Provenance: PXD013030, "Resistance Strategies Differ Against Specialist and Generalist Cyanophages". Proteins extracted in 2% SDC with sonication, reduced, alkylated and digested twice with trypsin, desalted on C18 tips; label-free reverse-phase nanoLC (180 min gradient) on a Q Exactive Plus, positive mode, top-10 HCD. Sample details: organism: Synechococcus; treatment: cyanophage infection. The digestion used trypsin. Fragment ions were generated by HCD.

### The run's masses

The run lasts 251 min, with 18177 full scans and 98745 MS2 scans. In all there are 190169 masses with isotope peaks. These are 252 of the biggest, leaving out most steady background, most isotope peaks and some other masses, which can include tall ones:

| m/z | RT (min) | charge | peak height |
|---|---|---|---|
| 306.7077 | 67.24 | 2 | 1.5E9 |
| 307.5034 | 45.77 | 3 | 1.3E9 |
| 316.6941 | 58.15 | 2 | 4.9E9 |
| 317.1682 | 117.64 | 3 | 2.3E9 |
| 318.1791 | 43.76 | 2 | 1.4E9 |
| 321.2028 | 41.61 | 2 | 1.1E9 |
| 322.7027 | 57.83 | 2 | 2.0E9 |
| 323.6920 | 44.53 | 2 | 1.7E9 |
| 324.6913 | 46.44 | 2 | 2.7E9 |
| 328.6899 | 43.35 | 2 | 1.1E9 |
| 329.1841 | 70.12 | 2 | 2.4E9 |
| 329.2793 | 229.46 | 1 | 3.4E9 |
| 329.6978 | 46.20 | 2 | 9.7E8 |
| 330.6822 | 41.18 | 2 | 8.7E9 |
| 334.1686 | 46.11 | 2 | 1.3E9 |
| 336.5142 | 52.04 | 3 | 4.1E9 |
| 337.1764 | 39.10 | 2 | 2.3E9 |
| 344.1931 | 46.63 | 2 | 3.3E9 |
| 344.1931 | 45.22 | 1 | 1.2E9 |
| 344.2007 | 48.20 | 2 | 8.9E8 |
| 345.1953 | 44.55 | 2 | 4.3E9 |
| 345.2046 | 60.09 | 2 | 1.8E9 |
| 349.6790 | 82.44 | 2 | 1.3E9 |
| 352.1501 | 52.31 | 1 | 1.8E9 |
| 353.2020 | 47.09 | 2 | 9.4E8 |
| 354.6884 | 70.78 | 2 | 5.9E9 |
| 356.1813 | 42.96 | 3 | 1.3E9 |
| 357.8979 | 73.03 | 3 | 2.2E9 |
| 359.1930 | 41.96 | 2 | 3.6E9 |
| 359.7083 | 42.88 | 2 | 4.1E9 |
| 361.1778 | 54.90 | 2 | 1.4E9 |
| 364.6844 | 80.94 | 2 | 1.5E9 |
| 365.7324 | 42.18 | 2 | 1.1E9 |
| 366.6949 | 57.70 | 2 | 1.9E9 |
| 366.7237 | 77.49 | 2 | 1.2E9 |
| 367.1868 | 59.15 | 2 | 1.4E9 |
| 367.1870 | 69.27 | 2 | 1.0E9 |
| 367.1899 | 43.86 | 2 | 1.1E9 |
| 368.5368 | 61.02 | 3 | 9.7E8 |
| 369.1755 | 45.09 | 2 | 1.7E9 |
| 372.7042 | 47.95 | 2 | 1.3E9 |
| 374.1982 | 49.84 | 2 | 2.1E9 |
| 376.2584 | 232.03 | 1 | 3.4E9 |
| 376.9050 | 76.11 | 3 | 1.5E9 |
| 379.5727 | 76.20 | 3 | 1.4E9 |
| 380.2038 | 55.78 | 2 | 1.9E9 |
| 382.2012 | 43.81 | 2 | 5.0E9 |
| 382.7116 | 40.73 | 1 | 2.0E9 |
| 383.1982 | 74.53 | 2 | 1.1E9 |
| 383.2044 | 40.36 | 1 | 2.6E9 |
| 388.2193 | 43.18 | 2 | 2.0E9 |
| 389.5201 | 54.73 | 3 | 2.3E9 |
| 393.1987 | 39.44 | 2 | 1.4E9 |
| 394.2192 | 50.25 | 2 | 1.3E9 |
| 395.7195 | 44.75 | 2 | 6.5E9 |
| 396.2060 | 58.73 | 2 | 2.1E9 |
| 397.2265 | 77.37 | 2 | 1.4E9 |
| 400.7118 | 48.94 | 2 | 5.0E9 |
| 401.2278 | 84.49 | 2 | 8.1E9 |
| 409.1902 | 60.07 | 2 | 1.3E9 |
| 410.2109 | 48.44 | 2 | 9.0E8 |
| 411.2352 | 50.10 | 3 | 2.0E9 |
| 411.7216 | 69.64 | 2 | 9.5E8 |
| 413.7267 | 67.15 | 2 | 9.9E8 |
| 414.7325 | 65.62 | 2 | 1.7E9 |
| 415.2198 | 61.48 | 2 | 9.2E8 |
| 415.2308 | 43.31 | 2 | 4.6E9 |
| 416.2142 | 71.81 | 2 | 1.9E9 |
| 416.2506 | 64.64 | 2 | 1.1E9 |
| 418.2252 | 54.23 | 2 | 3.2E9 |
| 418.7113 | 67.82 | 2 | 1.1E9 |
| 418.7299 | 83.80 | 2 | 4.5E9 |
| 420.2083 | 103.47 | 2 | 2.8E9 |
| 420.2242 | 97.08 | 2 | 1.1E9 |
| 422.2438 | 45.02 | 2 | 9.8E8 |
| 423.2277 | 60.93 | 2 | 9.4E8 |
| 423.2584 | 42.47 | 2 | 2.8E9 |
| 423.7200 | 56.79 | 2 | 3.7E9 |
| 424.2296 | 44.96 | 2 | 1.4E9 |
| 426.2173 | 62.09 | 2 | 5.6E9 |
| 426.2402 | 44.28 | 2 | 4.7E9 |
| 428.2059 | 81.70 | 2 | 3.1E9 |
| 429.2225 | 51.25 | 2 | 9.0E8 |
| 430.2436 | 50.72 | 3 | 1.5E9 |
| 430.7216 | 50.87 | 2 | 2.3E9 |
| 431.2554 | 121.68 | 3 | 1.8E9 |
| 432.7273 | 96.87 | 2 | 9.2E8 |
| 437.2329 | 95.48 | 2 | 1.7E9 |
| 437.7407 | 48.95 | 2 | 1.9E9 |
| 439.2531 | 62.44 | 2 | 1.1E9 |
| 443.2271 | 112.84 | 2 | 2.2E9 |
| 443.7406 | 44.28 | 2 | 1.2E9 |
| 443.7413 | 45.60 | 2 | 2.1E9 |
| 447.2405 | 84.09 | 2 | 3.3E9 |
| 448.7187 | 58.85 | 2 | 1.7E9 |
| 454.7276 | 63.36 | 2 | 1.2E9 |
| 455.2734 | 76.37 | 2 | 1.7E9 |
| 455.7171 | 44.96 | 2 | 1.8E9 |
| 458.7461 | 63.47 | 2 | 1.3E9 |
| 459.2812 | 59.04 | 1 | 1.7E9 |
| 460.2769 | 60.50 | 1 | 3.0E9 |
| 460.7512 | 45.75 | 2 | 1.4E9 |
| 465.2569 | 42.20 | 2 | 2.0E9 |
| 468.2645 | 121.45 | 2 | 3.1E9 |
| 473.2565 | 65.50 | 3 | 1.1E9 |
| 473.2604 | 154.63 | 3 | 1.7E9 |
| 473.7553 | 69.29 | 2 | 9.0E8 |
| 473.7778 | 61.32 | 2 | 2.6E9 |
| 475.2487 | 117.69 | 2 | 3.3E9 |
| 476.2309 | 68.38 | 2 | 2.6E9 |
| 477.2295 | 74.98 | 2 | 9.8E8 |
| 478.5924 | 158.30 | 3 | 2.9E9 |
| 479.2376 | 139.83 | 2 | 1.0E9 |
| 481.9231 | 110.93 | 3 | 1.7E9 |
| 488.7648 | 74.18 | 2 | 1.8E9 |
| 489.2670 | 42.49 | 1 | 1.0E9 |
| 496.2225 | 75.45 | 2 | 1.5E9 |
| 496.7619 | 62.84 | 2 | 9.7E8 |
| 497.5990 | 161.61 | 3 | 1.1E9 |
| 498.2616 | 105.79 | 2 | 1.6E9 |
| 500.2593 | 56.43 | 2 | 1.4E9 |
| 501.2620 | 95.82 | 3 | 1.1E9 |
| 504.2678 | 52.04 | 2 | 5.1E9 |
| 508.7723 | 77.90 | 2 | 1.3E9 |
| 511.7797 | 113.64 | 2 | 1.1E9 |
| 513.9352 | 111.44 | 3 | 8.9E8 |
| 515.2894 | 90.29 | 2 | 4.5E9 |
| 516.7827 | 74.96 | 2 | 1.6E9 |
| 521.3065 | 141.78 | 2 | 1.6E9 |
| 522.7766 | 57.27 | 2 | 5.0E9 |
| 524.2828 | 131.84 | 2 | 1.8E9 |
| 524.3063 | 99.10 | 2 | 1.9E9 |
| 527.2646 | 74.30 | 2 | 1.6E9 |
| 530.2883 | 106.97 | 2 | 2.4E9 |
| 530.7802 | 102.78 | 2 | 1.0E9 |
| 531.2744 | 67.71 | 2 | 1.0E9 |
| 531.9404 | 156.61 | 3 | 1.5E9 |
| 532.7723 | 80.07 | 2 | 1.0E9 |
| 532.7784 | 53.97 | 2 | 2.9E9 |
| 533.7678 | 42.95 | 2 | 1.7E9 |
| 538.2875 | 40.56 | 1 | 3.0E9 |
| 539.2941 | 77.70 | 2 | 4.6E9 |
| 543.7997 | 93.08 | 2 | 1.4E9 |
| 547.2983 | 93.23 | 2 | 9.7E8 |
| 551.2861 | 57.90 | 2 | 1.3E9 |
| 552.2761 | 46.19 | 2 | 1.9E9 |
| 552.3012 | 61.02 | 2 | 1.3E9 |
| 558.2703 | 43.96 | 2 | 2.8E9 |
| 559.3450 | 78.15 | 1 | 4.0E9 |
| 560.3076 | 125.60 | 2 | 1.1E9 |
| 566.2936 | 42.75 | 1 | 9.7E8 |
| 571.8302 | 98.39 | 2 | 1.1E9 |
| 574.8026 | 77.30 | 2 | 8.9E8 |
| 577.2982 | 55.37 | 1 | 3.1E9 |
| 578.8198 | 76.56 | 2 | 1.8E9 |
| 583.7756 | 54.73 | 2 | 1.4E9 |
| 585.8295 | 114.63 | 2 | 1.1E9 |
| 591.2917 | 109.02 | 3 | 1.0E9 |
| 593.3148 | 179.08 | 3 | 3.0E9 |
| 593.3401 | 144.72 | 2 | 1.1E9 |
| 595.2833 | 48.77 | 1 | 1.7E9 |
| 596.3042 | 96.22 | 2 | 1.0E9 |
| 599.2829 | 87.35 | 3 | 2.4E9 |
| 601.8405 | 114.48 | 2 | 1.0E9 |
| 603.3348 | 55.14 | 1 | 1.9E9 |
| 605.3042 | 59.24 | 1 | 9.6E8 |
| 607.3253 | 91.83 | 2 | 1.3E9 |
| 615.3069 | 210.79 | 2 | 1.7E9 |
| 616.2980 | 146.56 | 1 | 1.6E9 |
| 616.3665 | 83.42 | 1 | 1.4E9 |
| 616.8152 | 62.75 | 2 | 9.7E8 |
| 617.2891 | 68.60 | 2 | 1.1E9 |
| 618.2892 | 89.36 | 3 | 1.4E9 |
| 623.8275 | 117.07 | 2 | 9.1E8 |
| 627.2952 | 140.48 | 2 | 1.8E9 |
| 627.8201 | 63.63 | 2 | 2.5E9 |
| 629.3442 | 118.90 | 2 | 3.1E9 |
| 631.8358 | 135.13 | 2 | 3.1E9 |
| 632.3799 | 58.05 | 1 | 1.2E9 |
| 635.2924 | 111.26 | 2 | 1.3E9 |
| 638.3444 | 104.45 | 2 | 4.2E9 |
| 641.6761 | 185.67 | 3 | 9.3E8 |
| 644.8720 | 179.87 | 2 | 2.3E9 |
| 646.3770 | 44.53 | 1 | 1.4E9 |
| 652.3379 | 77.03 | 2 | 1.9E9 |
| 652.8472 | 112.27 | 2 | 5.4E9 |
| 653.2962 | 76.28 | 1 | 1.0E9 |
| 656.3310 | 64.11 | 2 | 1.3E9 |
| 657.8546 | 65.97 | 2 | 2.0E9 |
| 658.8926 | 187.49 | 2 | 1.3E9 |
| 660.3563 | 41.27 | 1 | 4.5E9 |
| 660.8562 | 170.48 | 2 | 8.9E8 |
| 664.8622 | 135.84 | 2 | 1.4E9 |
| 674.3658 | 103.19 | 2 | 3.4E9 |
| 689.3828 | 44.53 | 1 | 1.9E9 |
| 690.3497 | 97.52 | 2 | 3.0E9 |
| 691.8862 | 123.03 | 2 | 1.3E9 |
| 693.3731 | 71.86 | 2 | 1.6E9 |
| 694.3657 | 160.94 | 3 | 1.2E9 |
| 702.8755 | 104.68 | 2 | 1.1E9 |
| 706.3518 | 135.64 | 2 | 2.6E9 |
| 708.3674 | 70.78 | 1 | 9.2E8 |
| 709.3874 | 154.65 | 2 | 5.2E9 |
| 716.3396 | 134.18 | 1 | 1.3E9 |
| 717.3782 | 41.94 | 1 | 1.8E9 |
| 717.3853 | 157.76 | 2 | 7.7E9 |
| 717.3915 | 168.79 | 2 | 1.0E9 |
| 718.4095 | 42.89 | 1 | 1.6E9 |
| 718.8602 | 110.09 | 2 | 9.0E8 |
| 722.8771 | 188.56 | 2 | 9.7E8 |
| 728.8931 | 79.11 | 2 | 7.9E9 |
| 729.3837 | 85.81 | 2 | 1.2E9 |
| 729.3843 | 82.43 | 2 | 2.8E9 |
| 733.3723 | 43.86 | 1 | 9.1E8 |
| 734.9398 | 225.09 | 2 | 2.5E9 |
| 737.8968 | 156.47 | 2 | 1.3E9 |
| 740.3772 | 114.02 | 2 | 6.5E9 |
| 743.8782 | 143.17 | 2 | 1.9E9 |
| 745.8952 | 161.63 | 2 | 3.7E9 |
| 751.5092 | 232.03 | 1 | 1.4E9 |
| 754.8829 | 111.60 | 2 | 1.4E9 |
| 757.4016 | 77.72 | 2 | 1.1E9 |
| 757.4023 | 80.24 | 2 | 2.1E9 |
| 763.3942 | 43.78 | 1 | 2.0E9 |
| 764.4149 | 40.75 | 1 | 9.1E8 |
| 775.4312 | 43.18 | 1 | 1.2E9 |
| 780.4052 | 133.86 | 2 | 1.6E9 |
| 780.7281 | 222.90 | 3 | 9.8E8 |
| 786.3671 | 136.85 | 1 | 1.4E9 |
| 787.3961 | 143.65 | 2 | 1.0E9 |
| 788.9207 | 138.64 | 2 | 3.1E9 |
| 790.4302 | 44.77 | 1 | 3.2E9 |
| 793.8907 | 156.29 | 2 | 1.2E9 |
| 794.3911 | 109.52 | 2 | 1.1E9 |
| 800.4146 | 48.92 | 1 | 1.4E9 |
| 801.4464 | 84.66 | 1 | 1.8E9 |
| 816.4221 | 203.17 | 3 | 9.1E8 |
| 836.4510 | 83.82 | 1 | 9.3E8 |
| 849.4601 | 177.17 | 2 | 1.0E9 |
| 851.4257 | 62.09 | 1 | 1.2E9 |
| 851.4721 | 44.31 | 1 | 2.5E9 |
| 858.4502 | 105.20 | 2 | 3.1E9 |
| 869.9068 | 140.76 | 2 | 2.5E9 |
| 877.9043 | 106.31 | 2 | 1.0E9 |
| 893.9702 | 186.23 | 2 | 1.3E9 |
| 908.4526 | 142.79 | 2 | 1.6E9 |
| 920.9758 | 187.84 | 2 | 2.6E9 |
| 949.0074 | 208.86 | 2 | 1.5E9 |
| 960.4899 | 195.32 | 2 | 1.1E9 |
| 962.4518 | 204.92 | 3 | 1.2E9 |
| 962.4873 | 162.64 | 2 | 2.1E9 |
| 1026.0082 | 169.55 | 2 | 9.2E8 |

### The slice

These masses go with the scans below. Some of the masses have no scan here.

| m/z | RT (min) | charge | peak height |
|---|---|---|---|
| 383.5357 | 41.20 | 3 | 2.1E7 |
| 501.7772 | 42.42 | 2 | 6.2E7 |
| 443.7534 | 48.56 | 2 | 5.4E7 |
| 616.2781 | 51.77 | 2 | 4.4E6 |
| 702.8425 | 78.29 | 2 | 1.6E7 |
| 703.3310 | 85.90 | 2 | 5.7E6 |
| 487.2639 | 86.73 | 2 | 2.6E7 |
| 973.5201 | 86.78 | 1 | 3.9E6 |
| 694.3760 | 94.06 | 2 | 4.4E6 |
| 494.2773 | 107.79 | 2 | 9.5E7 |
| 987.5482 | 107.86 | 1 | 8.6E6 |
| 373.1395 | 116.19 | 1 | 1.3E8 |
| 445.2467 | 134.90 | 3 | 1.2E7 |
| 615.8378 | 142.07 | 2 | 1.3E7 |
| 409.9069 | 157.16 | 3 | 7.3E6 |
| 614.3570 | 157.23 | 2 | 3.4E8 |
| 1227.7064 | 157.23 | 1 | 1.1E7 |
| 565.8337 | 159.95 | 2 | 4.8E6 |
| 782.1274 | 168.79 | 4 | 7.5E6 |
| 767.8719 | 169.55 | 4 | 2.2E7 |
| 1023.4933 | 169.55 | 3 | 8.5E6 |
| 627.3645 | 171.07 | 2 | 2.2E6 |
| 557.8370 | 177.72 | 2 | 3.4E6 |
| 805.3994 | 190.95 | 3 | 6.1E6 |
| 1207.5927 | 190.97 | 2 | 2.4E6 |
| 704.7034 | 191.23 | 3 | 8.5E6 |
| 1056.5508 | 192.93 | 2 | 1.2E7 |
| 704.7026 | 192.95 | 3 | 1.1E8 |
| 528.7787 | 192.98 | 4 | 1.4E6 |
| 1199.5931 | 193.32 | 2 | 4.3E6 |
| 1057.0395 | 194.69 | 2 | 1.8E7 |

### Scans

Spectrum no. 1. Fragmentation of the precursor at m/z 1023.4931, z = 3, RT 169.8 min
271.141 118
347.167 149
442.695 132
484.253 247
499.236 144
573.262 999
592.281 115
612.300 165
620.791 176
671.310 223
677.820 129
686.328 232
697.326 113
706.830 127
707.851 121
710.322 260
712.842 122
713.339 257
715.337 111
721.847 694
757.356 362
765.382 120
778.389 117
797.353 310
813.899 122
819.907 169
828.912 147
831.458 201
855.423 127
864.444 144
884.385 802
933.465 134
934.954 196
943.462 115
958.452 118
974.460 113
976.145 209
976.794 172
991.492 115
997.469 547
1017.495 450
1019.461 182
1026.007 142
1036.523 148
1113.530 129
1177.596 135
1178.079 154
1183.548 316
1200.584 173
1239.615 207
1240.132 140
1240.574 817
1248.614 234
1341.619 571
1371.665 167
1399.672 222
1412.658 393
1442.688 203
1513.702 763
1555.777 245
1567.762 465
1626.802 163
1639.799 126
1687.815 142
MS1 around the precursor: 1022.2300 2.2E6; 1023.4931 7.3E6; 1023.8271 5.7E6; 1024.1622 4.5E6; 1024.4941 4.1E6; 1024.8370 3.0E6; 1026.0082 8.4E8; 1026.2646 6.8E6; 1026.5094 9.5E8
Peptide candidates:
- AAGAGGGTTAKDELGNAITATGWLSSHPEGDR [0.99]
Assignments: {"y5+": 573.262, "y11+": 1240.574, "y8+": 884.385, "y14+": 1513.702, "b17++": 721.847, "y12+": 1341.619, "y9+": 997.469, "p-H2O+++": 1017.495, "y13+": 1412.658, "y14++": 757.356, "y10+": 1183.548, "y7+": 797.353, "y6+": 710.322, "b17-NH3++": 713.339, "b18+": 1555.777, "b27++": 1248.614, "b16++": 686.328, "y12++": 671.310, "y28++": 1399.672, "b17+": 1442.688, "y18++": 934.954, "y11++": 620.791, "b14+": 1200.584, "b19-H2O++": 819.907, "b16+": 1371.665, "y15+": 1626.802, "y3+": 347.167, "b19++": 828.912, "y9++": 499.236, "y8++": 442.695, "b16-NH3++": 677.820, "y21++": 1113.530, "b20-H2O++": 855.423, "y13++": 706.830, "b19-NH3+": 1639.799, "b17-H2O++": 712.842, "y15++": 813.899, "b12+": 958.452, "b4+": 271.141, "b18++": 778.389, "y19++": 991.492, "b22++": 943.462, "y10++": 592.281, "b10-H2O+": 697.326, "b10+": 715.337}

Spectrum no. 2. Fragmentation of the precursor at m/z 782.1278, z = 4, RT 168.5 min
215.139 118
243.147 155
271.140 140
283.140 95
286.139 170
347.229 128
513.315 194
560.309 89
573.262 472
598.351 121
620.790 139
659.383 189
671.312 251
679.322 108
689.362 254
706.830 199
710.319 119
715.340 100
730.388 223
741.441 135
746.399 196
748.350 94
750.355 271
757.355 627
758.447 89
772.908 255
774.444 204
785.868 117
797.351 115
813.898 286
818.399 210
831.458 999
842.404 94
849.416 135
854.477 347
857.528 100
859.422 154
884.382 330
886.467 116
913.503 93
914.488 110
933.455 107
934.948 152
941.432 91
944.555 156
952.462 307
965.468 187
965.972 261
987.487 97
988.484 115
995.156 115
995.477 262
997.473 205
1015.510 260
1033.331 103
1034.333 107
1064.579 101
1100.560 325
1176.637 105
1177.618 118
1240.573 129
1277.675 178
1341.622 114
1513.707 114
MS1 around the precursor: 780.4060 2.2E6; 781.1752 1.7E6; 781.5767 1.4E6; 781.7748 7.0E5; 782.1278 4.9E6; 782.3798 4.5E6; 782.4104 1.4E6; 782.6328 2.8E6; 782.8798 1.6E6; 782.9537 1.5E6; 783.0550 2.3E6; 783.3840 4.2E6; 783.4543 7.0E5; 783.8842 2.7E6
Peptide candidates:
- AAGAGGGTTAKDE[+57.0215]LGNAITATGWLSSHPEGDR [0.30]
- AAGAGGGTTAK[+57.0215]DELGNAITATGWLSSHPEGDR [0.20]
- AAGAGGGTTAKD[+57.0215]ELGNAITATGWLSSHPEGDR [0.15]
- [+57.0215]-AAGAGGGTTAKDELGNAITATGWLSSHPEGDR [0.10]
- something else [0.25]
Too few site-determining ions to place the modification firmly.
Assignments for the leading candidate: {"y14++": 757.355, "y5+": 573.262, "y8+": 884.382, "y28+++": 952.462, "y15++": 813.898, "b17++": 750.355, "y12++": 671.312, "y9+": 997.473, "y13++": 706.830, "a4+": 243.147, "y18++": 934.948, "b4+": 271.140, "y11++": 620.790, "y16++": 849.416, "y11+": 1240.573, "y6+": 710.319, "y7+": 797.351, "y30+++": 995.156, "y14+": 1513.707, "y12+": 1341.622, "y27+++": 933.455, "b10+": 715.340, "y14-H2O++": 748.350, "b12-NH3+": 941.432}

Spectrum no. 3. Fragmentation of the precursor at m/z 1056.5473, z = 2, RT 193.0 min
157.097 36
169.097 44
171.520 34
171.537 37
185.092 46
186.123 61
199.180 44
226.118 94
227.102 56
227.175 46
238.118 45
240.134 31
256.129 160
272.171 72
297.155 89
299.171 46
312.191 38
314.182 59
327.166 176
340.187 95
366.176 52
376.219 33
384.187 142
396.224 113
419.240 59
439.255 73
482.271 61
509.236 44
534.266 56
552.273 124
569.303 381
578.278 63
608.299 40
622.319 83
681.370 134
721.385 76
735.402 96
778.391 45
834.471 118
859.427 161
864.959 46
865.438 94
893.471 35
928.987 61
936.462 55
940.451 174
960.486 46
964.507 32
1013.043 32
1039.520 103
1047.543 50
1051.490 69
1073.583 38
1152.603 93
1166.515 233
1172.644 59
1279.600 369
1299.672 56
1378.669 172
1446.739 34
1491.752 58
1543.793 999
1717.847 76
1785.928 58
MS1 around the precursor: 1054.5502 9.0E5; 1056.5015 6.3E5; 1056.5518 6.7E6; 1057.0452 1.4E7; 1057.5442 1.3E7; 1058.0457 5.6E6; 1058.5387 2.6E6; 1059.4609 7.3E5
Peptide candidates:
- SPAAGK[+57.0215]PFFLVGSDYVFPR [0.90]
Assignments: {"y13+": 1543.793, "b6+": 569.303, "b4+": 327.166, "y8+": 940.451, "b3+": 256.129, "b5+": 384.187, "y5+": 681.370, "b6-NH3+": 552.273, "y9+": 1039.520, "y10+": 1152.603, "int PAAG": 297.155, "y2+": 272.171, "y16++": 928.987, "int PAAGK[+57.0215]": 482.271, "y3+": 419.240, "int AGK[+57.0215]": 314.182, "b11+": 1172.644, "y15+": 1785.928, "y11+": 1299.672, "b5-H2O+": 366.176, "p-H2O++": 1047.543, "b9+": 960.486, "y14++": 864.959, "b2+": 185.092, "a4+": 299.171, "y6-H2O+": 778.391, "b3-H2O+": 238.118, "int PA": 169.097, "b10+": 1073.583, "a2+": 157.097, "y15++": 893.471, "y12+": 1446.739, "y17++": 964.507, "int PAA": 240.134}

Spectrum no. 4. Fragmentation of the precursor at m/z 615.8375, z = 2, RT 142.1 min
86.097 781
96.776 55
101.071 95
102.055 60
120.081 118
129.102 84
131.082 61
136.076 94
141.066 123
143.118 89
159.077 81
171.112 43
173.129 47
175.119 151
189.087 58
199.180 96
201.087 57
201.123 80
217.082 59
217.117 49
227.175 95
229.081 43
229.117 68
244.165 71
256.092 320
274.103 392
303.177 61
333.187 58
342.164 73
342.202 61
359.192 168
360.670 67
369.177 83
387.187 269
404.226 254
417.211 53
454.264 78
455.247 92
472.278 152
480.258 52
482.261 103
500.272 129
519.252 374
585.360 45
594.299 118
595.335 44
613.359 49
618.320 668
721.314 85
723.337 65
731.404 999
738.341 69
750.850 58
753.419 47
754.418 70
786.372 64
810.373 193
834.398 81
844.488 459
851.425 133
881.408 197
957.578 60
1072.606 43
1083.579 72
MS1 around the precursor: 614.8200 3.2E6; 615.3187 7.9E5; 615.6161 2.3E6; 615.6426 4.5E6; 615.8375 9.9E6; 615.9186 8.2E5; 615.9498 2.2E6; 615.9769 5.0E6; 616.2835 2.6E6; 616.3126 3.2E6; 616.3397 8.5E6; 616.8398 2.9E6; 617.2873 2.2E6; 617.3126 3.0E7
Peptide candidates:
- GTDLLLVDTAGR [0.99]
Assignments: {"y7+": 731.404, "imm(L/I)": 86.097, "y6+": 618.320, "y8+": 844.488, "b3+": 274.103, "y5+": 519.252, "b3-H2O+": 256.092, "b4+": 387.187, "y4+": 404.226, "a4+": 359.192, "a5+": 472.278, "y1+": 175.119, "b5+": 500.272, "b2-H2O+": 141.066, "b5-H2O+": 482.261, "int LL-CO": 199.180, "int LL": 227.175, "b4-H2O+": 369.177, "b2+": 159.077, "int DL-CO": 201.123, "int DL": 229.117, "y3+": 303.177, "a2+": 131.082, "int DLL": 342.202, "y9+": 957.578, "int TD": 217.082, "int TD-CO": 189.087, "b6+": 613.359, "a6+": 585.360, "y10+": 1072.606}

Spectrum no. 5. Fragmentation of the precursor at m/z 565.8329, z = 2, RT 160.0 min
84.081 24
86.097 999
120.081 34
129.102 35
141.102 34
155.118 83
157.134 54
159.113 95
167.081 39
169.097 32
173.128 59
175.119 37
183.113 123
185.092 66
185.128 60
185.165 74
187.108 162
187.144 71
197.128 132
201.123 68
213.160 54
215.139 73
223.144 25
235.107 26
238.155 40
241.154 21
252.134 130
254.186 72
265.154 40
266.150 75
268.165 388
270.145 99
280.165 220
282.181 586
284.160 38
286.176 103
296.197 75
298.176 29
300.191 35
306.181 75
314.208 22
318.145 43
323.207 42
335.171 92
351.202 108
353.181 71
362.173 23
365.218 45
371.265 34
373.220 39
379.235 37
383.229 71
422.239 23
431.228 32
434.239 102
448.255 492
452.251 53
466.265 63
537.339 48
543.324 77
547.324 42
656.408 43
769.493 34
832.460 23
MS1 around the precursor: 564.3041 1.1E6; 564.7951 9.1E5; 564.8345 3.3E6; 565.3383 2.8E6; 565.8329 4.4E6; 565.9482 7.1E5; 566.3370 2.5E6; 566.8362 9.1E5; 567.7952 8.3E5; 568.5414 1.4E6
Peptide candidates:
- TLM[+15.9949]LLGIPTR [0.99]
Assignments: {"imm(L/I)": 86.097, "int GIP": 268.165, "b2-H2O+": 197.128, "y5+": 543.324, "b2+": 215.139, "a2+": 187.144, "y6+": 656.408, "y3+": 373.220, "y1+": 175.119, "y7+": 769.493, "b3-CH4SO+": 298.176, "b3+": 362.173}

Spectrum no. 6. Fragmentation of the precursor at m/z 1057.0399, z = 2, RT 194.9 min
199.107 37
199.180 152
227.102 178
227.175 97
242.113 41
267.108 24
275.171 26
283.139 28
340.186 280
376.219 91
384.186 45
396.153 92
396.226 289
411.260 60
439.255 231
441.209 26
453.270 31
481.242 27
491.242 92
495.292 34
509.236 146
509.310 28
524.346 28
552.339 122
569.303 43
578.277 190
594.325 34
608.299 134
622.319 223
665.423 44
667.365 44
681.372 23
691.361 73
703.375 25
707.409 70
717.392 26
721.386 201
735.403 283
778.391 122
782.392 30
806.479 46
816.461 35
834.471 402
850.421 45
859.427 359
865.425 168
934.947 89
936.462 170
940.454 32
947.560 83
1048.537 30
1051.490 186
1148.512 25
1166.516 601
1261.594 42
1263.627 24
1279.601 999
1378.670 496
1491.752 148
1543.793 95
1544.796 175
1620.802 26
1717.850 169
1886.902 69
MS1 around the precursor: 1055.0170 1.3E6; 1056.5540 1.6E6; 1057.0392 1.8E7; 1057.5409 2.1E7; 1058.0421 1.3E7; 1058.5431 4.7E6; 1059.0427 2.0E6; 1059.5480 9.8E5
Peptide candidates: no reliable match

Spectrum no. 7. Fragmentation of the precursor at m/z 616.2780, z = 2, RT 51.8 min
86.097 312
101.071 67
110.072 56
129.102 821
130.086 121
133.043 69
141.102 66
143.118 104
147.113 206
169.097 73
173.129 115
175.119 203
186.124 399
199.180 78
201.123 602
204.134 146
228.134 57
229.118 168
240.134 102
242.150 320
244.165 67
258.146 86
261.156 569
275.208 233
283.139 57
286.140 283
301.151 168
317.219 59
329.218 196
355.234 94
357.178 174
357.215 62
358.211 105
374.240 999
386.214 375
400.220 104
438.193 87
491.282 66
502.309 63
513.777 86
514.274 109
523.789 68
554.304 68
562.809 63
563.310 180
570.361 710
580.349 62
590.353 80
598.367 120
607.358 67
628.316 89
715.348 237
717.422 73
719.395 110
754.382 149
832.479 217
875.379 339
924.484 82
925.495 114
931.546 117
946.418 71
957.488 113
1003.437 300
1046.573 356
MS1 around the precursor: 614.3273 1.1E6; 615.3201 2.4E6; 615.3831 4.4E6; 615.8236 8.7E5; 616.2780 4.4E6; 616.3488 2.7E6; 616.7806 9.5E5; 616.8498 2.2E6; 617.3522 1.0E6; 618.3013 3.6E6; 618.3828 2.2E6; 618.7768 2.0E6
Peptide candidates:
- DLGAC[+57.0215]SNQPNR [0.99]
Assignments: {"a2+": 201.123, "y3+": 386.214, "y7+": 875.379, "int LGA": 242.150, "imm(L/I)": 86.097, "y9+": 1003.437, "b3+": 286.140, "y6+": 715.348, "y1+": 175.119, "b4+": 357.178, "b2+": 229.118, "y4+": 514.274, "y5+": 628.316, "y7++": 438.193, "a3+": 258.146, "y8+": 946.418, "imm(C(cam))": 133.043, "imm(Q)": 101.071}
Apparently also in the isolation window: GKDVIEVTDKK (2+), giving y1+ 147.113, b2+ 186.124, y2+ 275.208, b3+ 301.151, b4+ 400.220, y4+ 491.282, y5+ 590.353, y6+ 719.395, y7+ 832.479, y8+ 931.546, b9+ 957.488, y9+ 1046.573

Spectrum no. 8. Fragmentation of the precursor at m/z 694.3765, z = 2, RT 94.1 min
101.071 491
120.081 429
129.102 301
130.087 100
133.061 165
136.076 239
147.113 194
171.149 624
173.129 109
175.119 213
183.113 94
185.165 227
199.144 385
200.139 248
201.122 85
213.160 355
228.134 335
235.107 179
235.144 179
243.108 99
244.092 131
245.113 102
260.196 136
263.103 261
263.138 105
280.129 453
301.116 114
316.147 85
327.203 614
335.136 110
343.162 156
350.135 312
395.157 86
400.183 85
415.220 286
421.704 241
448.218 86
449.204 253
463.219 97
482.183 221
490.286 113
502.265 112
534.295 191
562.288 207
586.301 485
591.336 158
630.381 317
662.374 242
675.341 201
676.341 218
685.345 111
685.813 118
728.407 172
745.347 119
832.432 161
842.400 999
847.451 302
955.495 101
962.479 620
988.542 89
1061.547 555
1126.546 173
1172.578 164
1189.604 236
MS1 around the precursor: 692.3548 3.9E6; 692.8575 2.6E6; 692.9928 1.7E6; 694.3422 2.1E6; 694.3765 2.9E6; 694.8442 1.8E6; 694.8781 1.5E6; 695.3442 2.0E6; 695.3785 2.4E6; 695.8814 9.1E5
Peptide candidates:
- VVQVDGQATTELK [0.99]
Assignments: {"a2+": 171.149, "y9+": 962.479, "b3+": 327.203, "y10+": 1061.547, "imm(Q)": 101.071, "y11-H2O++": 586.301, "b2+": 199.144, "y8+": 847.451, "y1-H2O+": 129.102, "y8-H2O++": 415.220, "y6+": 662.374, "y11+": 1189.604, "y1+": 147.113, "y11-NH3+": 1172.578, "y5+": 591.336, "int QVD": 343.162, "y2+": 260.196, "int DGQ": 301.116, "y4+": 490.286, "y1-NH3+": 130.087, "int QVDG": 400.183}

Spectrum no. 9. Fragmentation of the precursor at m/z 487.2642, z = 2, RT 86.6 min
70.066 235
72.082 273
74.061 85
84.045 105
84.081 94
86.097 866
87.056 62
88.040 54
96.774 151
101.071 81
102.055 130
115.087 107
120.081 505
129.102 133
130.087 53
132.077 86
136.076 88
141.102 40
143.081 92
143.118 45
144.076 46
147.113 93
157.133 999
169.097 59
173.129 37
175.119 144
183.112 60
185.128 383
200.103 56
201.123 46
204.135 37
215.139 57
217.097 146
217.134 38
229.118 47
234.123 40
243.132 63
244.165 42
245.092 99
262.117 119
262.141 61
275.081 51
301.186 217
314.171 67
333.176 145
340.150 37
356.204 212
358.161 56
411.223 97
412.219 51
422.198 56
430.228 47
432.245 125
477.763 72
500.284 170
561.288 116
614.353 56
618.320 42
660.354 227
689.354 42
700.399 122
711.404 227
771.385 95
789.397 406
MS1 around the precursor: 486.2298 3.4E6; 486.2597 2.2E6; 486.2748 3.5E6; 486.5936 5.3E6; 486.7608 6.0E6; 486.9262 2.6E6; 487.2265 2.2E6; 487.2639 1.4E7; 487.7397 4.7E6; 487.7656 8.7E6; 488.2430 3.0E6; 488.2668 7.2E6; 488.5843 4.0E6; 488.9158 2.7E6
Peptide candidates:
- ALEVEVADK [0.99]
Assignments: {"a2+": 157.133, "imm(L/I)": 86.097, "y7+": 789.397, "b2+": 185.128, "imm(V)": 72.082, "y6+": 660.354, "y3+": 333.176, "y1-H2O+": 129.102, "imm(E)": 102.055, "y4+": 432.245, "y5+": 561.288, "imm(E-H2O)": 84.045, "y7-H2O+": 771.385, "imm(K-NH3)": 84.081, "y1+": 147.113, "b3+": 314.171, "int LE": 243.132, "y2+": 262.141, "int LE-CO": 215.139, "int EVE": 358.161, "imm(D)": 88.040, "y1-NH3+": 130.087, "int EV": 229.118, "int EV-CO": 201.123, "int EVE-H2O": 340.150}

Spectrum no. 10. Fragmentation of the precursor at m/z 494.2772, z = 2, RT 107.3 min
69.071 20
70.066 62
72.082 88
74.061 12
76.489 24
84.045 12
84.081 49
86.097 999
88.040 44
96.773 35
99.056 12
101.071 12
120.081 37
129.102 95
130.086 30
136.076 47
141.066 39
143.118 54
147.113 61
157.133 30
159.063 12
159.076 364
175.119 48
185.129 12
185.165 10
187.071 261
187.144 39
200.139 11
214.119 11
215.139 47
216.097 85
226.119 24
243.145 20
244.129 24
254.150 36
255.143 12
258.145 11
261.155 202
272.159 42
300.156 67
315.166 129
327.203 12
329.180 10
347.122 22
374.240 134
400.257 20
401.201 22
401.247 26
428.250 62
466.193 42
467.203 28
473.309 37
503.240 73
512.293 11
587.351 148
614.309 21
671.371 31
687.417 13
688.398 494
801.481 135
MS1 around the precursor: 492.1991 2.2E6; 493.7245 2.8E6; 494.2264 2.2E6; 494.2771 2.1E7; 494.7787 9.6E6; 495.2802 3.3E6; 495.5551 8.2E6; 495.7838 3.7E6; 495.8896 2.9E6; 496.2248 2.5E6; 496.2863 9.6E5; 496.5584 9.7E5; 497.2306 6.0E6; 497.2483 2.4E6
Peptide candidates:
- DAITNVINK [0.99]
Assignments: {"imm(L/I)": 86.097, "y6+": 688.398, "a2+": 159.076, "b2+": 187.071, "y2+": 261.155, "y5+": 587.351, "y7+": 801.481, "y3+": 374.240, "int TNV": 315.166, "y1-H2O+": 129.102, "imm(V)": 72.082, "int TN": 216.097, "b3+": 300.156, "y8-NH3++": 428.250, "y1+": 147.113, "imm(K-NH3)": 84.081, "int IT": 215.139, "a1+": 88.040, "a3+": 272.159, "int IT-CO": 187.144, "y4+": 473.309, "y6-NH3+": 671.371, "y1-NH3+": 130.086, "int AI-CO": 157.133, "y7++": 401.247, "y2-NH3+": 244.129, "b4+": 401.201, "b6+": 614.309, "y2-H2O+": 243.145, "int AI": 185.129, "int NVI": 327.203, "imm(T)": 74.061, "int NV": 214.119, "int ITN": 329.180}

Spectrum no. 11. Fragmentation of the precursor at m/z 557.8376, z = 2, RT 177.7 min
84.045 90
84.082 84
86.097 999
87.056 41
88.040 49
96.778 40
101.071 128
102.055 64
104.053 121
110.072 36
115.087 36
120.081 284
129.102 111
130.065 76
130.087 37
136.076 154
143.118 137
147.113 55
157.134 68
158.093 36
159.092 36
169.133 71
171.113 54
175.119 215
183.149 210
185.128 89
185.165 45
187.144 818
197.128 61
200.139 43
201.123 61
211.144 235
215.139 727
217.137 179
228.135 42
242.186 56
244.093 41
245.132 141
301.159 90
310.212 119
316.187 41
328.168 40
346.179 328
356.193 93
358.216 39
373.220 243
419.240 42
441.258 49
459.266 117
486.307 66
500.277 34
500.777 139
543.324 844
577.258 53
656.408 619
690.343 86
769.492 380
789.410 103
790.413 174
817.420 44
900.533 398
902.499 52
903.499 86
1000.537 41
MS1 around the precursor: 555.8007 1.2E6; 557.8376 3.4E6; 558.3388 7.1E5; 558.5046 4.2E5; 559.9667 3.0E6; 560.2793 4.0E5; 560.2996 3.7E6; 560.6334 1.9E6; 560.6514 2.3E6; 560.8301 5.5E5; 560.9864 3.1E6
Against scan 5, this peptide measures about 15.99 Da lighter. Shared peaks include scan 5's b2+, y1+, y3+, y5+, y6+ and y7+. Moved by the same mass: that scan's b3+ to 346.179.
Peptide candidates:
- TLMLLGIPTR [0.99]
Assignments: {"imm(L/I)": 86.097, "y5+": 543.324, "a2+": 187.144, "b2+": 215.139, "y6+": 656.408, "y8+": 900.533, "y7+": 769.492, "b3+": 346.179, "y3+": 373.220, "int IP": 211.144, "y1+": 175.119, "int IP-CO": 183.149, "int LM-CO": 217.137, "int LM": 245.132, "int LG-CO": 143.118, "imm(M)": 104.053, "b4+": 459.266, "y3-NH3+": 356.193, "y4+": 486.307, "b2-H2O+": 197.128, "int LG": 171.113, "b3-H2O+": 328.168, "int LML": 358.216, "y1-NH3+": 158.093}

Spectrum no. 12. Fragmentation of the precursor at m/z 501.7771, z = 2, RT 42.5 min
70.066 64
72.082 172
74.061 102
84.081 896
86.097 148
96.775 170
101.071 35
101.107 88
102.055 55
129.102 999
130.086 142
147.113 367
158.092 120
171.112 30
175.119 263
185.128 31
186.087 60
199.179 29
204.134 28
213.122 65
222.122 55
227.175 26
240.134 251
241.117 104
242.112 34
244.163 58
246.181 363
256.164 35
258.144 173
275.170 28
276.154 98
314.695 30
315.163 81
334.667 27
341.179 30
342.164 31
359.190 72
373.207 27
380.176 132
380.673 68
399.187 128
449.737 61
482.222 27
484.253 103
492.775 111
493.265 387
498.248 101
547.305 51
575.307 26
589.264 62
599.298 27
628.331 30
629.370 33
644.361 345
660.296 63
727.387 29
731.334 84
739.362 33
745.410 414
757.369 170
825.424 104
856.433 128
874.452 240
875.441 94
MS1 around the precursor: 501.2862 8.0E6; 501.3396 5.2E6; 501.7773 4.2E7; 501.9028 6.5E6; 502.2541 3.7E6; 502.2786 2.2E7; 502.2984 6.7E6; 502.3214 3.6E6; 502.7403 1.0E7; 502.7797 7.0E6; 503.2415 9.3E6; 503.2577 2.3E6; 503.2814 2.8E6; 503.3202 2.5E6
Peptide candidates:
- KETPATEVK [0.99]
Assignments: {"y1-H2O+": 129.102, "imm(K-NH3)": 84.081, "y7+": 745.410, "p-NH3++": 493.265, "y1+": 147.113, "y2+": 246.181, "y6+": 644.361, "b2-H2O+": 240.134, "y8+": 874.452, "b2+": 258.144, "imm(V)": 72.082, "b7+": 757.369, "y1-NH3+": 130.086, "b8+": 856.433, "int ETPA": 399.187, "p-H2O++": 492.775, "b2-NH3+": 241.117, "imm(T)": 74.061, "a1+": 101.107, "b3+": 359.190, "imm(P)": 70.066, "imm(E)": 102.055, "y5+": 547.305, "b7-H2O+": 739.362, "b3-NH3+": 342.164, "b3-H2O+": 341.179, "b6+": 628.331, "y7-H2O+": 727.387, "y7++": 373.207}

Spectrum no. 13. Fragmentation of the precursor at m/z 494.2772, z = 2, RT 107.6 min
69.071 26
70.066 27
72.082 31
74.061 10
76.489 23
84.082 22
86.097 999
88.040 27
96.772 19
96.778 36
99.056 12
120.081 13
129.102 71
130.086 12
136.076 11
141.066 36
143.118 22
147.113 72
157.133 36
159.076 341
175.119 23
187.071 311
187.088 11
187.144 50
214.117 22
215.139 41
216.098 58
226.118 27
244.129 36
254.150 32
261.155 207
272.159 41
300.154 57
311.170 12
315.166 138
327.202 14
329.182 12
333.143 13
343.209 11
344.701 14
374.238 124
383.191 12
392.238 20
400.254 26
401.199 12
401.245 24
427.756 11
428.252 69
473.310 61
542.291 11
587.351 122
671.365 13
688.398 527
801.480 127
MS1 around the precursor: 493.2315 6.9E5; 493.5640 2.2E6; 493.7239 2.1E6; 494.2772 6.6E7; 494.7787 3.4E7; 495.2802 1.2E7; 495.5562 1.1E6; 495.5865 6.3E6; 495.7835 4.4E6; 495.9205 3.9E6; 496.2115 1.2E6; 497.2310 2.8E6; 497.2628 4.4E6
Same precursor as scan 10 and at about the same time. Shared peaks include that scan's y1+, y2+, y3+, y4+, y5+, y6+, y7+ and y7++.
Peptide candidates:
- DAITNVINK [0.99]
Assignments: {"imm(L/I)": 86.097, "y6+": 688.398, "a2+": 159.076, "b2+": 187.071, "y2+": 261.155, "int TNV": 315.166, "y7+": 801.480, "y3+": 374.238, "y5+": 587.351, "y1+": 147.113, "y1-H2O+": 129.102, "y8-NH3++": 428.252, "y4+": 473.310, "int TN": 216.098, "b3+": 300.154, "int IT-CO": 187.144, "int IT": 215.139, "a3+": 272.159, "y2-NH3+": 244.129, "imm(V)": 72.082, "a1+": 88.040, "y7++": 401.245, "int NV": 214.117, "imm(K-NH3)": 84.082, "y7-H2O++": 392.238, "y6++": 344.701, "int NVI": 327.202, "y6-NH3+": 671.365, "y1-NH3+": 130.086, "b4-H2O+": 383.191, "b4+": 401.199, "int ITN": 329.182, "int ITN-H2O": 311.170, "y8-H2O++": 427.756, "imm(T)": 74.061}

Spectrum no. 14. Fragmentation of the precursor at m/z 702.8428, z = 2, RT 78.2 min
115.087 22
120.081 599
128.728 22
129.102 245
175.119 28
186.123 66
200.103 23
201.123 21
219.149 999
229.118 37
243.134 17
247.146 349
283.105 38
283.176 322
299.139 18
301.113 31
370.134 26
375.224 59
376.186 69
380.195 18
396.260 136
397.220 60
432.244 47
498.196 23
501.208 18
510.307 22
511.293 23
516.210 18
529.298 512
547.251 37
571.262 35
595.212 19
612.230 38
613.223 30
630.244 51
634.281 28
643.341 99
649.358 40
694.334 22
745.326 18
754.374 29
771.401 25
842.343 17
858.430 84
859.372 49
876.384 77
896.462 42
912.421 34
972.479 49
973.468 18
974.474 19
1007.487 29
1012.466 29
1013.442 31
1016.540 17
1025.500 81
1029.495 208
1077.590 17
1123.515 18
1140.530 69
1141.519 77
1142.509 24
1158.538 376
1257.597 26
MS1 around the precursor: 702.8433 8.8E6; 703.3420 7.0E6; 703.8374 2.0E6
Peptide candidates:
- FVEGNSQNPGKID [0.99]
Assignments: {"a2+": 219.149, "imm(F)": 120.081, "y5+": 529.298, "b2+": 247.146, "int PGK": 283.176, "y10+": 1029.495, "int PGKI": 396.260, "y6+": 643.341, "y8+": 858.430, "b11-NH3+": 1141.519, "b8+": 876.384, "b3+": 376.186, "int GK": 186.123, "int NPGK": 397.220, "y3+": 375.224, "y9+": 972.479, "y4+": 432.244, "int EGN-H2O": 283.105, "y2-H2O+": 229.118, "b5+": 547.251, "b11-NH3++": 571.262, "b10-NH3+": 1013.442, "int EGN": 301.113, "y7-NH3+": 754.374, "b6+": 634.281, "y12+": 1257.597, "y7+": 771.401, "y5-H2O+": 511.293, "p-NH3++": 694.334}

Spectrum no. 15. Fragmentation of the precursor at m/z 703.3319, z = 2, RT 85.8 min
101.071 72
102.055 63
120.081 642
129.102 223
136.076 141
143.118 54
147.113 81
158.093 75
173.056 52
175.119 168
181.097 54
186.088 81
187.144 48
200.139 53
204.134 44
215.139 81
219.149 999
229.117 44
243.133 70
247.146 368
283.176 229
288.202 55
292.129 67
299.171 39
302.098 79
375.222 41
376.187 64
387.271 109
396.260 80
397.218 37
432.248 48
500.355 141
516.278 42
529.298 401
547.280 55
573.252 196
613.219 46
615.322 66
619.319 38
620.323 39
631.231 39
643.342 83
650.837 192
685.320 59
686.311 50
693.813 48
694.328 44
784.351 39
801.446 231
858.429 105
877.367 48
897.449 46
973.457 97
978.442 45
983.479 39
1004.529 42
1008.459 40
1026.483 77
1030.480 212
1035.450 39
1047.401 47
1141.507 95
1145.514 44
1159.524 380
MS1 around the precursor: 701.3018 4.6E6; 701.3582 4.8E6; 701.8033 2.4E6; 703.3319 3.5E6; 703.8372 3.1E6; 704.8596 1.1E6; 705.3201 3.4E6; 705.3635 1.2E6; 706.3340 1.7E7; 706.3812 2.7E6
Relative to scan 14, this peptide measures about 0.98 Da heavier. Recurring here: that scan's b2+, b3+, y3+, y4+, y5+, y6+ and y8+. Shifted by that mass: that scan's b8+ to 877.367, y9+ to 973.457, y10+ to 1030.480.
Peptide candidates:
- FVEGN[+0.9840]SQNPGKID [0.98]
Assignments: {"a2+": 219.149, "imm(F)": 120.081, "y5+": 529.298, "b11+": 1159.524, "b2+": 247.146, "int PGK": 283.176, "y10+": 1030.480, "y8+": 858.429, "y9+": 973.457, "y6+": 643.342, "int PGKI": 396.260, "int EGN[+0.9840]": 302.098, "imm(Q)": 101.071, "b3+": 376.187, "imm(E)": 102.055, "int GN[+0.9840]": 173.056, "b8+": 877.367, "y4+": 432.248, "y2-H2O+": 229.117, "p-H2O++": 694.328, "y3+": 375.222, "int NPGK": 397.218}

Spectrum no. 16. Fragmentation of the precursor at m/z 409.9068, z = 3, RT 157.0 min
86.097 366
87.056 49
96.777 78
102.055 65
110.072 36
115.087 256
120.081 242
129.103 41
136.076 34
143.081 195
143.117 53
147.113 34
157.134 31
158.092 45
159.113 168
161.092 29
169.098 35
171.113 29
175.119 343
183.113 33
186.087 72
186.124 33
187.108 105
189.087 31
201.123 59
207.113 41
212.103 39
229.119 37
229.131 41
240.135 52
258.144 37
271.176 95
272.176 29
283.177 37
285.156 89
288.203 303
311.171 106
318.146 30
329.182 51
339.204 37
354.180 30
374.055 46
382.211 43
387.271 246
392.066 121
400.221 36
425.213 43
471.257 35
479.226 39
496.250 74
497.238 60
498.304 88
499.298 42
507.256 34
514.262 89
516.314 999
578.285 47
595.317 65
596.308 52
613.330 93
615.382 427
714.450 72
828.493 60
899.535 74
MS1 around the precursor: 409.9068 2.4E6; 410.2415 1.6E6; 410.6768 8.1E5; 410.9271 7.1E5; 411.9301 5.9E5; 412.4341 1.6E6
Peptide candidates:
- AASVANVVEVLR [0.99]
Assignments: {"y4+": 516.314, "y5+": 615.382, "imm(L/I)": 86.097, "y1+": 175.119, "y2+": 288.203, "a2+": 115.087, "y3+": 387.271, "b2+": 143.081, "int SV-CO": 159.113, "b4-H2O+": 311.171, "int SV": 187.108, "y2-NH3+": 271.176, "b7+": 613.330, "int VAN": 285.156, "b6+": 514.262, "y4-H2O+": 498.304, "b6-H2O+": 496.250, "y8+": 899.535, "int AN": 186.087, "y6+": 714.450, "b7-H2O+": 595.317, "imm(E)": 102.055, "b6-NH3+": 497.238, "y7+": 828.493, "int VE-CO": 201.123, "int VA-CO": 143.117, "int ASV-H2O": 240.135, "b7-NH3+": 596.308, "b4+": 329.182, "imm(N)": 87.056, "y1-NH3+": 158.092, "b5-H2O+": 382.211, "b3-H2O+": 212.103, "int VE": 229.119, "int ASV": 258.144, "b5+": 400.221, "int SV-H2O": 169.098, "int VA": 171.113}

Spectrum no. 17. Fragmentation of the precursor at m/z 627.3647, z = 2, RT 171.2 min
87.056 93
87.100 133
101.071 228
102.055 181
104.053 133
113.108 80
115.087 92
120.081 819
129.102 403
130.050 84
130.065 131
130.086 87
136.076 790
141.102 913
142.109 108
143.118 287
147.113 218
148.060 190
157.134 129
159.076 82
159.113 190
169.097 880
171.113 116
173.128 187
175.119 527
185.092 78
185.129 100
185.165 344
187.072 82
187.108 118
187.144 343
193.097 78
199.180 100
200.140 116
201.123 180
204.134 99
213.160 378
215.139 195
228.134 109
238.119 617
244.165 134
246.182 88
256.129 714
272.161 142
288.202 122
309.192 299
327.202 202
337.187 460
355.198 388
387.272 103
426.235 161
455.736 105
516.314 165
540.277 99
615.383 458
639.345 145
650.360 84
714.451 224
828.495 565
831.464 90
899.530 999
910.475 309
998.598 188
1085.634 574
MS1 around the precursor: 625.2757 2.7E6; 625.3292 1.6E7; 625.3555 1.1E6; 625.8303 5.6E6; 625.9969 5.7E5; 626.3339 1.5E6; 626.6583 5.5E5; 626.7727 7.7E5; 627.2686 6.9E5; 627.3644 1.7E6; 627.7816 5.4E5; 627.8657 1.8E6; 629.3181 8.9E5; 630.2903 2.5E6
Relative to scan 16, the neutral mass is about 26.02 Da heavier. Shared peaks include scan 16's y1+, y2+, y3+, y4+, y5+, y6+, y7+ and y8+. Moved by the same mass: that scan's b2+ to 169.097, b4+ to 355.198, b5+ to 426.235, b6+ to 540.277, b7+ to 639.345.
Peptide candidates:
- [+26.0157]-AASVANVVEVLR [0.90]
Assignments: {"y8+": 899.530, "a2+": 141.102, "b2+": 169.097, "b3+": 256.129, "b3-H2O+": 238.119, "y10+": 1085.634, "y7+": 828.495, "y1+": 175.119, "b4-H2O+": 337.187, "y5+": 615.383, "b4+": 355.198, "int VL": 213.160, "int VL-CO": 185.165, "int VA-CO": 143.118, "y6+": 714.451, "a4+": 327.202, "int SV-CO": 159.113, "y9+": 998.598, "imm(E)": 102.055, "y4+": 516.314, "b5+": 426.235, "b7+": 639.345, "y2+": 288.202, "int SV": 187.108, "int VA": 171.113, "a3+": 228.134, "y3+": 387.272, "b6+": 540.277, "imm(N)": 87.056, "int AS": 159.076}

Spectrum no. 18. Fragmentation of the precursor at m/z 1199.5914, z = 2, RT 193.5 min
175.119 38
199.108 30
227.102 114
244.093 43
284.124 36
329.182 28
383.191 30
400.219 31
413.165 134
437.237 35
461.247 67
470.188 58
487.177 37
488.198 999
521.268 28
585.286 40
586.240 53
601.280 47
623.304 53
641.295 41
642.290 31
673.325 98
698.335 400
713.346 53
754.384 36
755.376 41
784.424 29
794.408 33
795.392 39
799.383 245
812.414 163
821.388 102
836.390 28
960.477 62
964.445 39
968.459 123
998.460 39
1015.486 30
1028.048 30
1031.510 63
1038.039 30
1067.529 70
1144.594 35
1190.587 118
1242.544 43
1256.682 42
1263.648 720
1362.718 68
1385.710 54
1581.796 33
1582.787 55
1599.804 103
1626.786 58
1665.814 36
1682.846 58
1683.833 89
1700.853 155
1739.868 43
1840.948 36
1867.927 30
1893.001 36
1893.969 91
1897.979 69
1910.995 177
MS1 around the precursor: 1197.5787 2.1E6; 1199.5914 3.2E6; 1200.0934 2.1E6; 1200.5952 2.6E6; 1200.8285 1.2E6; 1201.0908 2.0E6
Peptide candidates:
- QSLAMQLNEKLEDVTPLPEGEG [0.99]
Assignments: {"y5+": 488.198, "y7+": 698.335, "y8+": 799.383, "b17+": 1910.995, "b15+": 1700.853, "int PEGE": 413.165, "p-H2O++": 1190.587, "int PE": 227.102, "b14+": 1599.804, "b17-NH3+": 1893.969, "b15-NH3+": 1683.833, "y15+": 1626.786, "b15-H2O+": 1682.846, "y5-H2O+": 470.188, "b14-NH3+": 1582.787, "b12+": 1385.710, "int PLPEGE": 623.304, "y6+": 601.280, "y16+": 1739.868, "y3-H2O+": 244.093, "b7-NH3+": 755.376, "b9-NH3+": 998.460, "b7-H2O+": 754.384, "int PEG": 284.124, "int PLPE": 437.237, "b14-H2O+": 1581.796, "b6-NH3+": 642.290, "b4+": 400.219, "b9+": 1015.486, "y17+": 1867.927, "b4-NH3+": 383.191, "int TP": 199.108, "b3+": 329.182}

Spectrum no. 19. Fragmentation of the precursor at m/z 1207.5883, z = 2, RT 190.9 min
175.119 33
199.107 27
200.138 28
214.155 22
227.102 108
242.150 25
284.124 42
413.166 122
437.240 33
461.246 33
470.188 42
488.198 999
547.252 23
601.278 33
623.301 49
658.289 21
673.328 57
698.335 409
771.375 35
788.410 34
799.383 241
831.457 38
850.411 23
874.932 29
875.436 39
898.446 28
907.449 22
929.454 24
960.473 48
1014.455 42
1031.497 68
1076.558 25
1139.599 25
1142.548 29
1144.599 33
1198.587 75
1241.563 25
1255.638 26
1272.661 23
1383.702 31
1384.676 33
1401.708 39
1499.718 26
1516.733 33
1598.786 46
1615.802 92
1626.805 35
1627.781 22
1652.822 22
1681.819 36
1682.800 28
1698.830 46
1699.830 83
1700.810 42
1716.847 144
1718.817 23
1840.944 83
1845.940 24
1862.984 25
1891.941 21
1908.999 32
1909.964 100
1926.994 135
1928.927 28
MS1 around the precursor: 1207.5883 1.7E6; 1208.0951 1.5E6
Against scan 18, the neutral mass is about 15.99 Da heavier. Recurring here: scan 18's y5+, y6+, y7+, y8+ and y15+. Moved by the same mass: scan 18's b9+ to 1031.497, b12+ to 1401.708, b14+ to 1615.802, b15+ to 1716.847, b17+ to 1926.994.
Peptide candidates:
- QSLAM[+15.9949]QLNEKLEDVTPLPEGEG [0.90]
Assignments: {"y5+": 488.198, "y7+": 698.335, "y8+": 799.383, "b15+": 1716.847, "b17+": 1926.994, "int PEGE": 413.166, "int PE": 227.102, "b17-NH3+": 1909.964, "b14+": 1615.802, "b15-NH3+": 1699.830, "p-H2O++": 1198.587, "b9+": 1031.497, "int PLPEGE": 623.301, "b14-NH3+": 1598.786, "b15-H2O+": 1698.830, "y5-H2O+": 470.188, "int PEG": 284.124, "b9-NH3+": 1014.455, "b12+": 1401.708, "y15+": 1626.805, "b7-NH3+": 771.375, "b7+": 788.410, "y6+": 601.278, "int PLPE": 437.240, "b12-NH3+": 1384.676, "b13+": 1516.733, "b17-H2O+": 1908.999, "y13+": 1383.702, "b10-NH3+": 1142.548, "y9+": 898.446, "int TP": 199.107, "b11-NH3+": 1255.638, "b13-NH3+": 1499.718, "b17-CH4SO+": 1862.984, "int QL": 242.150, "b5+": 547.252, "b15-NH3++": 850.411, "b11+": 1272.661, "int QL-CO": 214.155, "b16++": 907.449, "b6-NH3+": 658.289}

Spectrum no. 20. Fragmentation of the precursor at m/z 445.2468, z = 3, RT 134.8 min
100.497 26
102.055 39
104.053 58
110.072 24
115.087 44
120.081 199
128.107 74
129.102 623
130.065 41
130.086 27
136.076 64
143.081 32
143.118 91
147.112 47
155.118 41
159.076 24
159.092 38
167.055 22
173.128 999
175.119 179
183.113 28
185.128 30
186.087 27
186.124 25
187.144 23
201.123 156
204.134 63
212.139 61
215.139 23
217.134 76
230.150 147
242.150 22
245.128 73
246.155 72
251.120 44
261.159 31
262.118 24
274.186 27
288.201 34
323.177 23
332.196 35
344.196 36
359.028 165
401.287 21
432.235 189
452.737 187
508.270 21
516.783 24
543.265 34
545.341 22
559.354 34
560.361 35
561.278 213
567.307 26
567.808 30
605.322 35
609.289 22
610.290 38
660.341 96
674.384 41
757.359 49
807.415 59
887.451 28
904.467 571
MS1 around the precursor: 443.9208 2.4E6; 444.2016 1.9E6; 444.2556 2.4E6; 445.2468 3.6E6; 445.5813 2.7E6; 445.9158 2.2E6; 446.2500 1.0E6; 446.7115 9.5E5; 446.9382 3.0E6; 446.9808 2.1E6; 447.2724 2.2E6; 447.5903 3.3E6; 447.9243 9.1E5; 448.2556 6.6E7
Peptide candidates:
- SITKPFVEWAR [0.99]
Assignments: {"a2+": 173.128, "y7+": 904.467, "y4+": 561.278, "imm(F)": 120.081, "y3+": 432.235, "y7++": 452.737, "y1+": 175.119, "b2+": 201.123, "int TK": 230.150, "y5+": 660.341, "int PF-CO": 217.134, "int PF": 245.128, "y2+": 246.155, "int TK-H2O": 212.139, "y6+": 807.415, "b6+": 674.384, "imm(E)": 102.055, "imm(W)": 159.092, "int PFV": 344.196, "y4-H2O+": 543.265, "y9++ iso1": 567.808, "b2-H2O+": 183.113, "y9++": 567.307, "y8++": 516.783, "int IT": 215.139, "int IT-CO": 187.144, "y8-NH3++": 508.270}

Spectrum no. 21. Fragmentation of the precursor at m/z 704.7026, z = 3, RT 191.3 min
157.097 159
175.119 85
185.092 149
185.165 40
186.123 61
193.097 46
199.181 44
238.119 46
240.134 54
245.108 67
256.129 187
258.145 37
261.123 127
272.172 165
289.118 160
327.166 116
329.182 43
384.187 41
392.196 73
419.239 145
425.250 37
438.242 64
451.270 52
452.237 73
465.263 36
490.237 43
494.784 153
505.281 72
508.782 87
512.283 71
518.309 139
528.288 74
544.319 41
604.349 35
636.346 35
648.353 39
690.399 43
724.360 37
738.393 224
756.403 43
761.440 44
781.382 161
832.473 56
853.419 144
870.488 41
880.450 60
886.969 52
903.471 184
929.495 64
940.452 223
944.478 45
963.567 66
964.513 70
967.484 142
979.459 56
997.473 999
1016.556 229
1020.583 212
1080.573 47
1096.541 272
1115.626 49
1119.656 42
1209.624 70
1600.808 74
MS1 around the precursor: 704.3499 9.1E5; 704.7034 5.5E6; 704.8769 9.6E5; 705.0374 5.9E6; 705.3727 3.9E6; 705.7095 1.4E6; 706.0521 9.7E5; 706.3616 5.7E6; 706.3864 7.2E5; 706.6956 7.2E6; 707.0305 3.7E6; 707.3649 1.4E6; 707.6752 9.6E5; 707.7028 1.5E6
The same neutral mass as scan 3, in a different charge state, but 2 min earlier. A modification may sit on another residue here, which would move the fragments between the two sites. Recurring here: that scan's b2+, b3+, b4+, b5+, y2+, y3+ and y17++.
Peptide candidates:
- SPAAGKPFFLVGSD[+57.0215]YVFPR [0.50]
- something else [0.50]
Assignments: {"y8+": 997.473, "y9+": 1096.541, "b10+": 1016.556, "b8-H2O+": 738.393, "y7+": 940.452, "b3+": 256.129, "b9+": 903.471, "y2+": 272.172, "a2+": 157.097, "b2+": 185.092, "y3+": 419.239, "y6+": 853.419, "y4+": 518.309, "b4+": 327.166, "b10++": 508.782, "y1+": 175.119, "y13+": 1600.808, "b9++": 452.237, "int PFF": 392.196, "int PFFL": 505.281, "b6+": 512.283, "y10+": 1209.624, "y17++": 964.513, "int GK": 186.123, "y8-H2O+": 979.459, "int PAA": 240.134, "b11+": 1115.626, "b3-H2O+": 238.119, "b8+": 756.403, "y8-H2O++": 490.237, "b5+": 384.187, "int PAAGK": 425.250, "int PFFLV": 604.349}

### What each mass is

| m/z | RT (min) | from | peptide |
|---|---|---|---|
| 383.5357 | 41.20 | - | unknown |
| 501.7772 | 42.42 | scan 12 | KETPATEVK |
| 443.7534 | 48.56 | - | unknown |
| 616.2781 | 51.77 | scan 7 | DLGAC[+57.0215]SNQPNR |
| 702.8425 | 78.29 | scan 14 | FVEGNSQNPGKID |
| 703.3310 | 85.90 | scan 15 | FVEGN[+0.9840]SQNPGKID |
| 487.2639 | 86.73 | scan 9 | ALEVEVADK |
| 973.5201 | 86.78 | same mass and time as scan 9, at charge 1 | ALEVEVADK |
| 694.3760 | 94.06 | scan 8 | VVQVDGQATTELK |
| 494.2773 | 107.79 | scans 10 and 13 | DAITNVINK |
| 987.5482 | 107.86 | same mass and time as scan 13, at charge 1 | DAITNVINK |
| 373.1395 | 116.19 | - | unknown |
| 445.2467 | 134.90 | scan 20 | SITKPFVEWAR |
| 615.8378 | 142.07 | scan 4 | GTDLLLVDTAGR |
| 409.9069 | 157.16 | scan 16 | AASVANVVEVLR |
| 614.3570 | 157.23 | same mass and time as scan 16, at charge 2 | AASVANVVEVLR |
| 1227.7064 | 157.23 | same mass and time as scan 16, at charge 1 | AASVANVVEVLR |
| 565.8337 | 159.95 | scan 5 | TLM[+15.9949]LLGIPTR |
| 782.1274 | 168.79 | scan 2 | AAGAGGGTTAKDE[+57.0215]LGNAITATGWLSSHPEGDR (only a guess) |
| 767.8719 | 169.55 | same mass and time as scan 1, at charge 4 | AAGAGGGTTAKDELGNAITATGWLSSHPEGDR |
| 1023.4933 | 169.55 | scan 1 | AAGAGGGTTAKDELGNAITATGWLSSHPEGDR |
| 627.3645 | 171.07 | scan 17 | [+26.0157]-AASVANVVEVLR |
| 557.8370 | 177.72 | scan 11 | TLMLLGIPTR |
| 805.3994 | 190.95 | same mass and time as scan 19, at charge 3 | QSLAM[+15.9949]QLNEKLEDVTPLPEGEG |
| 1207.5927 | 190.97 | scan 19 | QSLAM[+15.9949]QLNEKLEDVTPLPEGEG |
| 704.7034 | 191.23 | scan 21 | SPAAGKPFFLVGSD[+57.0215]YVFPR (uncertain) |
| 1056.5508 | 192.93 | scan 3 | SPAAGK[+57.0215]PFFLVGSDYVFPR |
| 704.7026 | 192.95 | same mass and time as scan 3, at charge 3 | SPAAGK[+57.0215]PFFLVGSDYVFPR |
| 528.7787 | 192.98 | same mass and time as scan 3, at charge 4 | SPAAGK[+57.0215]PFFLVGSDYVFPR |
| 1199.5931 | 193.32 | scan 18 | QSLAMQLNEKLEDVTPLPEGEG |
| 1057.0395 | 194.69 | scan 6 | unknown |